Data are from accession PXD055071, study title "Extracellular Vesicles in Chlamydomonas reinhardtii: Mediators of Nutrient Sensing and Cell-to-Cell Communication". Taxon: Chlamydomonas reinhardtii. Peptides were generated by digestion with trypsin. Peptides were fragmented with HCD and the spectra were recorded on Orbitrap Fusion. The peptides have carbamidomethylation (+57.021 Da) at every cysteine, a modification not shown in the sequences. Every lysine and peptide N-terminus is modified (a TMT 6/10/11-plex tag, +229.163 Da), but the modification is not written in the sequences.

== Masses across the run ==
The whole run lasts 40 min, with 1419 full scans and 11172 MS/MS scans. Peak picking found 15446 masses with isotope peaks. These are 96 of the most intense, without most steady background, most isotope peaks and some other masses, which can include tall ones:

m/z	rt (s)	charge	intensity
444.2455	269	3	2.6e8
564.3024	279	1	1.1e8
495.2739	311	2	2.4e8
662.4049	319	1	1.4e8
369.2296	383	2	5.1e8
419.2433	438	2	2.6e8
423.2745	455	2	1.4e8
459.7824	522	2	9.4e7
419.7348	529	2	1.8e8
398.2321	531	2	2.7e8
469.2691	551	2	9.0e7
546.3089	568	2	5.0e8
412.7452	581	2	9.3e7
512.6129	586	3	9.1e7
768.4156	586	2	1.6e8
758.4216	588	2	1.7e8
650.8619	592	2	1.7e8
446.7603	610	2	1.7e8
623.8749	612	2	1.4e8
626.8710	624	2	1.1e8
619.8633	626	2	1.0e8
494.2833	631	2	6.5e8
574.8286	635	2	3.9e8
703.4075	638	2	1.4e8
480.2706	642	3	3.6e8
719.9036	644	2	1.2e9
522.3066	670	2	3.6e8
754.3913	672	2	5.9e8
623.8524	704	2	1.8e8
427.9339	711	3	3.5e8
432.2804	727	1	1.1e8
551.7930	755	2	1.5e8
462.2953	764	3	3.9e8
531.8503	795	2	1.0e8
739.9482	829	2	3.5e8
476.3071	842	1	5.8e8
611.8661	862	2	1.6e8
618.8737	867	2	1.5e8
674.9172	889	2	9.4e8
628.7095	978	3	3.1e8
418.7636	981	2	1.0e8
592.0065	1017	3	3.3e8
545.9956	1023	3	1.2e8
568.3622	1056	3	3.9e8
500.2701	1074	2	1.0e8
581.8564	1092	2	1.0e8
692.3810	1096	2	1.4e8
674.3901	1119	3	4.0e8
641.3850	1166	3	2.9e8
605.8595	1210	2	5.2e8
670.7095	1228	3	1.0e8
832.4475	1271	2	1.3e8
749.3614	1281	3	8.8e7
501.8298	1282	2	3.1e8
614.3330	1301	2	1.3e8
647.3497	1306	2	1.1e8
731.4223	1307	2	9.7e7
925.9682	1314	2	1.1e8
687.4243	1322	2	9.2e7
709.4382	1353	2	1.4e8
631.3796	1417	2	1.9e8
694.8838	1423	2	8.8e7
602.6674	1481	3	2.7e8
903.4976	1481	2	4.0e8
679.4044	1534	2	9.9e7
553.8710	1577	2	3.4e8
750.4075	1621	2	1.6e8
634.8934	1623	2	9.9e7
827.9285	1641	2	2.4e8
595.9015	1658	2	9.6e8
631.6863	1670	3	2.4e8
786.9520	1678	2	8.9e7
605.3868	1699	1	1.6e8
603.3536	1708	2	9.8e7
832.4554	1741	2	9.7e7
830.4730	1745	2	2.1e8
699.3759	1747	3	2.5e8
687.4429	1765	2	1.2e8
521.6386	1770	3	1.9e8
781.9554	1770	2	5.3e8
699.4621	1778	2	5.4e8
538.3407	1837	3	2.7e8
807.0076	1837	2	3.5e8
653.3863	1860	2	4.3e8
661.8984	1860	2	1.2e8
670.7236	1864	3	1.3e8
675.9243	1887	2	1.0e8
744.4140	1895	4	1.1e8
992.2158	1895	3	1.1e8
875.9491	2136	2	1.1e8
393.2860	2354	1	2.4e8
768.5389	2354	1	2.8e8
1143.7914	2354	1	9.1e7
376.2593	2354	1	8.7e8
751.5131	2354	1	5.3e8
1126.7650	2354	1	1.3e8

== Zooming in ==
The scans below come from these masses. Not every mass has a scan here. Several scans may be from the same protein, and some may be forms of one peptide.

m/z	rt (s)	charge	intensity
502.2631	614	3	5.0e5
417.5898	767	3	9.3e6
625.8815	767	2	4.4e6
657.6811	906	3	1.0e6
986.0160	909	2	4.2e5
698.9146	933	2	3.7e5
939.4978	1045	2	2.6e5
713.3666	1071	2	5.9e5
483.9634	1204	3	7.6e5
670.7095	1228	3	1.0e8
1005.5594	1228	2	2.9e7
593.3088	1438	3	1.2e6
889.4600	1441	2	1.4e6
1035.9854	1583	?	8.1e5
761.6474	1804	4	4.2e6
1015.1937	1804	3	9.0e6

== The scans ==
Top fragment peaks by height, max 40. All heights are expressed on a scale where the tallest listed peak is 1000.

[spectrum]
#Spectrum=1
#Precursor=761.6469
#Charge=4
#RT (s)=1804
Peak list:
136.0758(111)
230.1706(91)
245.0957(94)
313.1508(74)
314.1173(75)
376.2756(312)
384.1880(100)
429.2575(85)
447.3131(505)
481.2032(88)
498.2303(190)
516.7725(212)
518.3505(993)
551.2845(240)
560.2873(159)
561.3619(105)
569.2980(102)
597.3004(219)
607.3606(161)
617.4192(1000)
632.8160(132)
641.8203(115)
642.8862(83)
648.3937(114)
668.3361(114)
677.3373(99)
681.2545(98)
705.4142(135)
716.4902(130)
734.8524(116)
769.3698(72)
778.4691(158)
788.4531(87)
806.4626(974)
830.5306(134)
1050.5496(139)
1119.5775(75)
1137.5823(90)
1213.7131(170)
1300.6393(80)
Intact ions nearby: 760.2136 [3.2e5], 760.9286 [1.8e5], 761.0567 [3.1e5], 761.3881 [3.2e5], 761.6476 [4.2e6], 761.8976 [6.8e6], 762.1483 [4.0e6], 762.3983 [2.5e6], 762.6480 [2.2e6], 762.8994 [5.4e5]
Putative peptide: IAFSGTPM(ox)SYADCIAPTGGANVVAAK
Match confidence: 0.99
Alternative assignments: none
Peaks accounted for: {"Y immonium": 136.0758, "intact tag": 230.1706, "internal PM(ox)": 245.0957, "internal PTGG": 313.1508, "y1": 376.2756, "internal PTGGA": 384.1880, "y2": 447.3131, "internal PTGGAN": 498.2303, "y3": 518.3505, "b3": 561.3619, "y11^2+": 607.3606, "y4": 617.4192, "b4": 648.3937, "internal PM(ox)SYAD": 681.2545, "b5": 705.4142, "y5": 716.4902, "a6": 778.4691, "b6-18": 788.4531, "b6": 806.4626, "y6": 830.5306, "b8": 1050.5496, "b9": 1137.5823, "y11": 1213.7131, "b10": 1300.6393}

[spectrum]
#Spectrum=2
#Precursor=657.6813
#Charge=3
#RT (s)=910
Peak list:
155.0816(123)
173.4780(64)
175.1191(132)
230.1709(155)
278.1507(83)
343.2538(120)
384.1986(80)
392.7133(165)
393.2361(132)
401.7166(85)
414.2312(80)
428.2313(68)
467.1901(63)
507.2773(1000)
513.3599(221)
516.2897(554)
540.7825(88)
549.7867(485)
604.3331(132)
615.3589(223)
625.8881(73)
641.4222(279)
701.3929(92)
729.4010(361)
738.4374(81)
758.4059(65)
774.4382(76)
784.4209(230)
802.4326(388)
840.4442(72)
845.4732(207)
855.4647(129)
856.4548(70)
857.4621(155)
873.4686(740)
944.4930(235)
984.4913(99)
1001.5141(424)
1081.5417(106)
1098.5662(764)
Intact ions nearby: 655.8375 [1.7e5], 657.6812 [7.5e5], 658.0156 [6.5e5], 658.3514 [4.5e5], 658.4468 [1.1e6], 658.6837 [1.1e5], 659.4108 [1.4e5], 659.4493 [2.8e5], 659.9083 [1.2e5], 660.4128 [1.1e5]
Putative peptide: YNPPTAPGSQNVGNAVR
Match confidence: 0.99
Alternative assignments: none
Peaks accounted for: {"internal PG": 155.0816, "y1": 175.1191, "intact tag": 230.1709, "b1": 393.2361, "b2": 507.2773, "y5": 516.2897, "y11-18^2+": 540.7825, "y11^2+": 549.7867, "b3": 604.3331, "y6": 615.3589, "y7": 729.4010, "a5": 774.4382, "b5-18": 784.4209, "b5": 802.4326, "a6": 845.4732, "b6-18": 855.4647, "y8": 857.4621, "b6": 873.4686, "y9": 944.4930, "y10-17": 984.4913, "y10": 1001.5141, "y11-17": 1081.5417, "y11": 1098.5662}

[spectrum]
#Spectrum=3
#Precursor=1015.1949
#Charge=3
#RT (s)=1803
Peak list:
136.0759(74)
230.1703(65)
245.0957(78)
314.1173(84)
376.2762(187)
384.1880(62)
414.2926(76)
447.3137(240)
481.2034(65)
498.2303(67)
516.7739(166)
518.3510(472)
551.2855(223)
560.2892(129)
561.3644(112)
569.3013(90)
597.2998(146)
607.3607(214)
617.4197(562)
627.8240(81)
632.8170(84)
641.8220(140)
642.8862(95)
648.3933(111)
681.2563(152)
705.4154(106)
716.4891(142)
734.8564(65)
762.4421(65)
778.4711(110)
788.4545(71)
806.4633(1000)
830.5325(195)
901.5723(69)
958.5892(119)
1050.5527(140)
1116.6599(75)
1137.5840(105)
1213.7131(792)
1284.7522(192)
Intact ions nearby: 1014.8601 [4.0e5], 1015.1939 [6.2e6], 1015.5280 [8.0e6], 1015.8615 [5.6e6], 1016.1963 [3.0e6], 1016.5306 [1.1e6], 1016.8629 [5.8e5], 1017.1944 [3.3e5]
Same neutral mass as scan 1, at another charge and at about the same time. Shared peaks include that scan's y1, y2, y3, y4, y5, y6, y11 and y11^2+.
Putative peptide: IAFSGTPM(ox)SYADCIAPTGGANVVAAK
Match confidence: 0.99
Alternative assignments: none
Peaks accounted for: {"Y immonium": 136.0759, "intact tag": 230.1703, "internal PM(ox)": 245.0957, "y1": 376.2762, "internal PTGGA": 384.1880, "b2": 414.2926, "y2": 447.3137, "internal PTGGAN": 498.2303, "y3": 518.3510, "b3": 561.3644, "y11^2+": 607.3607, "y4": 617.4197, "b4": 648.3933, "internal PM(ox)SYAD": 681.2563, "b5": 705.4154, "y5": 716.4891, "a6": 778.4711, "b6-18": 788.4545, "b6": 806.4633, "y6": 830.5325, "y7": 901.5723, "y8": 958.5892, "b8": 1050.5527, "y10": 1116.6599, "b9": 1137.5840, "y11": 1213.7131, "y12": 1284.7522}

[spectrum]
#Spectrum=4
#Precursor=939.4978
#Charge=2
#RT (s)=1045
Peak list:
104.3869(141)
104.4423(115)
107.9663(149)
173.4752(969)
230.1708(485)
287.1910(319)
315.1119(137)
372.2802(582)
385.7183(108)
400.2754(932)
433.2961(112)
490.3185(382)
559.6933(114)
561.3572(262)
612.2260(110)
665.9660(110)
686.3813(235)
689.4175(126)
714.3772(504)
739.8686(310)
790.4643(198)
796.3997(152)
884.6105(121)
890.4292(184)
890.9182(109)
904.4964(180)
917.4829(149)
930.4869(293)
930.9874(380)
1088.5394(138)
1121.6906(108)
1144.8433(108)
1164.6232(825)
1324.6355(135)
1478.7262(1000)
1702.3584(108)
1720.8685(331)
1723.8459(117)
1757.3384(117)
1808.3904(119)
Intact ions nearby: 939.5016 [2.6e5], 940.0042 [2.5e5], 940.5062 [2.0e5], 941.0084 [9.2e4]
Putative peptide: GLPGCPYNTQAGGK
Match confidence: 0.99
Alternative assignments: none
Peaks accounted for: {"intact tag": 230.1708, "b1": 287.1910, "internal PGC": 315.1119, "a2": 372.2802, "b2": 400.2754, "y2": 433.2961, "y3": 490.3185, "y4": 561.3572, "a5": 686.3813, "y5": 689.4175, "b5": 714.3772, "y12^2+": 739.8686, "y6": 790.4643, "y13^2+": 796.3997, "y7": 904.4964, "precursor-18^2+": 930.4869, "precursor-17^2+": 930.9874, "b8": 1088.5394, "y9": 1164.6232, "y10": 1324.6355, "y12": 1478.7262}

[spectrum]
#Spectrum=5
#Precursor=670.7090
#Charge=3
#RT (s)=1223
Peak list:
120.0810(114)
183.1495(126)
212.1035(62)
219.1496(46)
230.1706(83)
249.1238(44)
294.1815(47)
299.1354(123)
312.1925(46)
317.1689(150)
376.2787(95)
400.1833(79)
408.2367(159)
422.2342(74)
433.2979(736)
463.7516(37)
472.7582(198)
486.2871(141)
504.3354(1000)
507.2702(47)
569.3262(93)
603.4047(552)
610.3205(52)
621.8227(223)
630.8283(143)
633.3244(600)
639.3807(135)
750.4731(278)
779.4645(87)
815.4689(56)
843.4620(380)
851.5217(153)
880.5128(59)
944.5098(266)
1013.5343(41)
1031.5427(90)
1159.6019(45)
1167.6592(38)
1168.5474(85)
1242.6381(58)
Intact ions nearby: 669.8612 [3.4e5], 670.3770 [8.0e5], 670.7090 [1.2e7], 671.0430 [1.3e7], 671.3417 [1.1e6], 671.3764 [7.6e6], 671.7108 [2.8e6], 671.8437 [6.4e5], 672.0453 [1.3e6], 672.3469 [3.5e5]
Putative peptide: QQM(ox)PITSQTFVAGK
Match confidence: 0.99
Alternative assignments: none
Peaks accounted for: {"F immonium": 120.0810, "intact tag": 230.1706, "internal TF": 249.1238, "internal PIT-18": 294.1815, "internal PIT": 312.1925, "y1": 376.2787, "y2": 433.2979, "b2": 486.2871, "y3": 504.3354, "b3-64": 569.3262, "y4": 603.4047, "b3": 633.3244, "y5": 750.4731, "b5-64": 779.4645, "a5": 815.4689, "b5": 843.4620, "y6": 851.5217, "b6-64": 880.5128, "b6": 944.5098, "b7-18": 1013.5343, "b7": 1031.5427, "b8": 1159.6019, "y9": 1167.6592, "b9-18": 1242.6381}

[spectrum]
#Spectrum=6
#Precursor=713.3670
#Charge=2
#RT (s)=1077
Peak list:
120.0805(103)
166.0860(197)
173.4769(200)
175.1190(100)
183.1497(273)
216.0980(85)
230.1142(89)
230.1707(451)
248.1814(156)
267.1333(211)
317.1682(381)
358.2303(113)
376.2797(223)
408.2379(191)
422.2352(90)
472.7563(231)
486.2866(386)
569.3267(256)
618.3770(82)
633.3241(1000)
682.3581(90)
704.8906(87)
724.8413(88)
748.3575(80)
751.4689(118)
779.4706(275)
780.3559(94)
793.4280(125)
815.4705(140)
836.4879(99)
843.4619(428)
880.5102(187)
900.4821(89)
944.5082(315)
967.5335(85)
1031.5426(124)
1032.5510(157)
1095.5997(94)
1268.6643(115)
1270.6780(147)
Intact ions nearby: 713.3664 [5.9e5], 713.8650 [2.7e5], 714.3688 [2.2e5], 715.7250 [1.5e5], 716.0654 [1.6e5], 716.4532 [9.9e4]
Compared with scan 5, this peptide measures about 584.39 Da lighter. Shared peaks include scan 5's b2, b3, b5, b6 and b7. Moved by the same mass: scan 5's y5 to 166.0860 (y1 here), y6 to 267.1333 (y2 here).
Putative peptide: QQM(ox)PITSQTF
Match confidence: 0.99
Alternative assignments: none
Peaks accounted for: {"F immonium": 120.0805, "y1": 166.0860, "intact tag": 230.1707, "y2": 267.1333, "b1": 358.2303, "b2": 486.2866, "b3-64": 569.3267, "b3": 633.3241, "a5": 815.4705, "b5": 843.4619, "b6-64": 880.5102, "b6": 944.5082, "b7": 1031.5426, "b7 isotope": 1032.5510, "b8-64": 1095.5997}

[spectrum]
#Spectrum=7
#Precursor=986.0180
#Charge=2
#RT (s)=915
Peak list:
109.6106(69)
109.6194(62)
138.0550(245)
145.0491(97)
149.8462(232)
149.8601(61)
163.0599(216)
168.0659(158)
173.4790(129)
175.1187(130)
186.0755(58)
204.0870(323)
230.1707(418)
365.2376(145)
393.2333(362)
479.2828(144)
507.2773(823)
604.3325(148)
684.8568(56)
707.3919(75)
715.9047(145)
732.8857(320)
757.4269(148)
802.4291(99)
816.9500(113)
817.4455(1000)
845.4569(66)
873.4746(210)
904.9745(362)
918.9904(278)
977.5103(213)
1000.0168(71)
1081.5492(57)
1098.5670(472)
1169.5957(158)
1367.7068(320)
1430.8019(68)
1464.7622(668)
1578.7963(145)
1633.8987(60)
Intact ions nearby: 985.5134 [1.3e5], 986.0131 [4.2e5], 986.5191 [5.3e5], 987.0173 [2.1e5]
The same neutral mass as scan 2, in a different charge state and at about the same time. Recurring here: scan 2's b1, b2, b3, b5, b6, y1 and y11.
Putative peptide: YNPPTAPGSQNVGNAVR
Match confidence: 0.90
Alternative assignments: none
Peaks accounted for: {"y1": 175.1187, "intact tag": 230.1707, "a1": 365.2376, "b1": 393.2333, "a2": 479.2828, "b2": 507.2773, "b3": 604.3325, "y15^2+": 732.8857, "b5": 802.4291, "b6": 873.4746, "precursor-17^2+": 977.5103, "y11-17": 1081.5492, "y11": 1098.5670, "y12": 1169.5957, "y14": 1367.7068, "y15": 1464.7622, "y16": 1578.7963}

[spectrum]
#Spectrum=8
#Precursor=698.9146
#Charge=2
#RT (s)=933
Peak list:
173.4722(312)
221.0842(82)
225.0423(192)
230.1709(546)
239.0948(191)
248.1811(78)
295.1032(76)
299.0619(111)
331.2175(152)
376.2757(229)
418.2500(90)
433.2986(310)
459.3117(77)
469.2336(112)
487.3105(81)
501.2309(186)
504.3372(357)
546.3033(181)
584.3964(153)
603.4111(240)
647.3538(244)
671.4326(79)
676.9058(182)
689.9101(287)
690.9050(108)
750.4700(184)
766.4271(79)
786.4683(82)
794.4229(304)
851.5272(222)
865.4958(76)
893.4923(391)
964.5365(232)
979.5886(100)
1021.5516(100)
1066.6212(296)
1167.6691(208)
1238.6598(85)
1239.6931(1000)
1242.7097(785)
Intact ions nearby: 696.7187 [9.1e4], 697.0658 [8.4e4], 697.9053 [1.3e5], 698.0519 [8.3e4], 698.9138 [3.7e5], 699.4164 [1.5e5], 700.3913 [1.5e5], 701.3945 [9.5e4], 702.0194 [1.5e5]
Relative to scan 5, this peptide measures about 613.29 Da lighter. Recurring here: scan 5's y1, y2, y3, y4, y5 and y6. Shifted by that mass: that scan's b6 to 331.2175 (b1 here), b7 to 418.2500 (b2 here), b8 to 546.3033 (b3 here).
Putative peptide: TSQTFVAGK
Match confidence: 0.99
Alternative assignments: none
Peaks accounted for: {"intact tag": 230.1709, "b1": 331.2175, "y1": 376.2757, "b2": 418.2500, "y2": 433.2986, "y3-17": 487.3105, "y3": 504.3372, "b3": 546.3033, "y4": 603.4111, "b4": 647.3538, "precursor-18^2+": 689.9101, "y5": 750.4700, "a5": 766.4271, "b5": 794.4229, "y6": 851.5272, "a6": 865.4958, "b6": 893.4923, "b7": 964.5365, "y7": 979.5886, "b8": 1021.5516, "y8": 1066.6212}

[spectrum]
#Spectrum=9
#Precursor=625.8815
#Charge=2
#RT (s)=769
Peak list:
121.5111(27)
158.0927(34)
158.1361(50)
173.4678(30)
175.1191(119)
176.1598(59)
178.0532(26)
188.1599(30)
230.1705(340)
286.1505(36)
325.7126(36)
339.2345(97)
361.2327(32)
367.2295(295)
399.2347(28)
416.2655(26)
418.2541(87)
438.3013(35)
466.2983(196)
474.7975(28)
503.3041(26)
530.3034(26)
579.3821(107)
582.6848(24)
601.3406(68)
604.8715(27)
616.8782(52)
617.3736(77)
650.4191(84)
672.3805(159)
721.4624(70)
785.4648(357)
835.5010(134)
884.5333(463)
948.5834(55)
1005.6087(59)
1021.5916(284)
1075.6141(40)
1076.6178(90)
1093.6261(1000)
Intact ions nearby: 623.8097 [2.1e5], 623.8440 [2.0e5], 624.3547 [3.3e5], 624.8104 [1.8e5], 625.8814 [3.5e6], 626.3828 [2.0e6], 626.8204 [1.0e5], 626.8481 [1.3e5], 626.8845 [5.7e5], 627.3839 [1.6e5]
Putative peptide: HVLAANLGAR
Match confidence: 0.99
Alternative assignments: none
Peaks accounted for: {"y1-17": 158.0927, "y1": 175.1191, "intact tag": 230.1705, "y3-17": 286.1505, "a1": 339.2345, "b5^2+": 361.2327, "b1": 367.2295, "y4-17": 399.2347, "y4": 416.2655, "b6^2+": 418.2541, "a2": 438.3013, "b2": 466.2983, "b7^2+": 474.7975, "b8^2+": 503.3041, "y5": 530.3034, "b3": 579.3821, "y6": 601.3406, "precursor-18^2+": 616.8782, "precursor-17^2+": 617.3736, "b4": 650.4191, "y7": 672.3805, "b5": 721.4624, "y8": 785.4648, "b6": 835.5010, "y9": 884.5333, "b7": 948.5834, "b8": 1005.6087}

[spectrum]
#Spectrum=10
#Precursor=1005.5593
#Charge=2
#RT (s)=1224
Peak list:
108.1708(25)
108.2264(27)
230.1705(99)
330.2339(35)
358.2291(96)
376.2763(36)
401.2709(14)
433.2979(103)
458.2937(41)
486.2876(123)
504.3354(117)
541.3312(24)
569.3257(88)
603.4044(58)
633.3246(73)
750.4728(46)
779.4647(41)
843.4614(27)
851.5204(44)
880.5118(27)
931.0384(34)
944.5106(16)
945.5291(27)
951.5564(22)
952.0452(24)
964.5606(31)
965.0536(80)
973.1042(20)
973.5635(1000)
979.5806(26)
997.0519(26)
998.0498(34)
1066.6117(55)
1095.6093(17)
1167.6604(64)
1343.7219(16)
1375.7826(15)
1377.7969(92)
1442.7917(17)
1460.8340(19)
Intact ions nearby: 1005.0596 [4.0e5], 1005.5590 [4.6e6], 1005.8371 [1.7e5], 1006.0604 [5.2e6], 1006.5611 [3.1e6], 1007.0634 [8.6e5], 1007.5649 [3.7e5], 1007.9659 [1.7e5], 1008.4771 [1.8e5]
Same neutral mass as scan 5, at another charge and at about the same time. The peaks in common include that scan's b6, y1, y2, y3, y4, y5, y6 and y9.
Putative peptide: QQM(ox)PITSQTFVAGK
Match confidence: 0.99
Alternative assignments: none
Peaks accounted for: {"intact tag": 230.1705, "a1": 330.2339, "b1": 358.2291, "y1": 376.2763, "y2": 433.2979, "a2": 458.2937, "b2": 486.2876, "y3": 504.3354, "b3-64": 569.3257, "y4": 603.4044, "b3": 633.3246, "y5": 750.4728, "b5-64": 779.4647, "b5": 843.4614, "y6": 851.5204, "b6-64": 880.5118, "b6": 944.5106, "precursor-64^2+": 973.5635, "y7": 979.5806, "precursor-17^2+": 997.0519, "y8": 1066.6117, "b8-64": 1095.6093, "y9": 1167.6604, "b10-64": 1343.7219, "y11": 1377.7969, "b11-64": 1442.7917, "y12-64": 1460.8340}

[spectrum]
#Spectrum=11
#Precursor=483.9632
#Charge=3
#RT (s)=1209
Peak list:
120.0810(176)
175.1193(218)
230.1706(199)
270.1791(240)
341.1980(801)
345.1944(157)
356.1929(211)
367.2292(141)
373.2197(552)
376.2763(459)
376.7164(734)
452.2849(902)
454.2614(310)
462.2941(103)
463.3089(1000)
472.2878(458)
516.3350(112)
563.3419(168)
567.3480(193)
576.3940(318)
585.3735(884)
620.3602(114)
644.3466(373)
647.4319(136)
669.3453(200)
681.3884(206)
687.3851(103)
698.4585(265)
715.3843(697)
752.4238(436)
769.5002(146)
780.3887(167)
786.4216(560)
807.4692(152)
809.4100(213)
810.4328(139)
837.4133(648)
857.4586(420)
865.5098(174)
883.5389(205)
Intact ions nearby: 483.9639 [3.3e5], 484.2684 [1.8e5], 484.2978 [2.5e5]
Putative peptide: HSINALLVPTR
Match confidence: 0.99
Alternative assignments: none
Peaks accounted for: {"y1": 175.1193, "intact tag": 230.1706, "b4^2+": 341.1980, "y3-17": 356.1929, "b1": 367.2292, "y3": 373.2197, "b5^2+": 376.7164, "b2": 454.2614, "y4": 472.2878, "b3": 567.3480, "y5": 585.3735, "b4": 681.3884, "y6": 698.4585, "b5": 752.4238, "y7": 769.5002, "b6": 865.5098, "y8": 883.5389}

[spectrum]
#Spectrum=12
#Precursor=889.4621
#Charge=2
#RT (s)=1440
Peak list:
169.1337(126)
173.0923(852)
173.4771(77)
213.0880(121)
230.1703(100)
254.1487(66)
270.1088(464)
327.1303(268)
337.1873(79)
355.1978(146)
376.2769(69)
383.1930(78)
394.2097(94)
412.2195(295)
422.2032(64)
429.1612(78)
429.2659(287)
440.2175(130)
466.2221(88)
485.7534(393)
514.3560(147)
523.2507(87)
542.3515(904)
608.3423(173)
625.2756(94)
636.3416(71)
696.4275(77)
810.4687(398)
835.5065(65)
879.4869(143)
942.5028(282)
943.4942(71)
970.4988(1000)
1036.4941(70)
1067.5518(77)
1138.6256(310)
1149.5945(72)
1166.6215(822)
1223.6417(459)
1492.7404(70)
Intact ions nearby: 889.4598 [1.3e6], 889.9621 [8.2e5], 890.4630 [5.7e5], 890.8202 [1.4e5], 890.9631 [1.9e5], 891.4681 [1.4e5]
Putative peptide: AQLPGNCPVGPDGLPG
Match confidence: 0.99
Alternative assignments: none
Peaks accounted for: {"y2": 173.0923, "internal PD": 213.0880, "intact tag": 230.1703, "internal PVG": 254.1487, "internal GPD": 270.1088, "internal GPDG": 327.1303, "internal PDGL": 383.1930, "b2": 429.2659, "y5-18": 440.2175, "a3": 514.3560, "internal PVGPDG": 523.2507, "b3": 542.3515, "internal PGNCPV": 625.2756, "b5": 696.4275, "b6": 810.4687, "a7": 942.5028, "b7": 970.4988, "b8": 1067.5518, "a9": 1138.6256, "b9-17": 1149.5945, "b9": 1166.6215, "b10": 1223.6417, "b13": 1492.7404}

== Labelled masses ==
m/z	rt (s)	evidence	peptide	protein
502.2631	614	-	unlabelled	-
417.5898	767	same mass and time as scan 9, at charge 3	HVLAANLGAR	FAS1 domain-containing protein (A0A2K3DDA0)
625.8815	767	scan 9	HVLAANLGAR	FAS1 domain-containing protein (A0A2K3DDA0)
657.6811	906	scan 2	YNPPTAPGSQNVGNAVR	FAS1 domain-containing protein (A0A2K3DDA0)
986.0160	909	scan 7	YNPPTAPGSQNVGNAVR	FAS1 domain-containing protein (A0A2K3DDA0)
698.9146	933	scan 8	TSQTFVAGK	FAS1 domain-containing protein (A0A2K3DDA0)
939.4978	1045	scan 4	GLPGCPYNTQAGGK	FAS1 domain-containing protein (A0A2K3DDA0)
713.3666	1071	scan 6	QQM(ox)PITSQTF	FAS1 domain-containing protein (A0A2K3DDA0)
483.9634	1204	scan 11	HSINALLVPTR	FAS1 domain-containing protein (A0A2K3DDA0)
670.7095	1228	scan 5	QQM(ox)PITSQTFVAGK	FAS1 domain-containing protein (A0A2K3DDA0)
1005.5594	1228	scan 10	QQM(ox)PITSQTFVAGK	FAS1 domain-containing protein (A0A2K3DDA0)
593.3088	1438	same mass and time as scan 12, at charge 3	AQLPGNCPVGPDGLPG	FAS1 domain-containing protein (A0A2K3DDA0)
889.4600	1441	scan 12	AQLPGNCPVGPDGLPG	FAS1 domain-containing protein (A0A2K3DDA0)
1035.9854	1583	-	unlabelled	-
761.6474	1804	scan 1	IAFSGTPM(ox)SYADCIAPTGGANVVAAK	FAS1 domain-containing protein (A0A2K3DDA0)
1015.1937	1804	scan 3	IAFSGTPM(ox)SYADCIAPTGGANVVAAK	FAS1 domain-containing protein (A0A2K3DDA0)

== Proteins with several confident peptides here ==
- Scans 1, 2, 3, 4, 5, 6, 7, 8, 9, 10, 11 and 12: 9 peptides of FAS1 domain-containing protein (CHLRE_09g394200v5, A0A2K3DDA0). These scans cover residues 113-122, 125-150, 203-213, 692-708, 1212-1225 and 1332-1357 of its 1496 residues.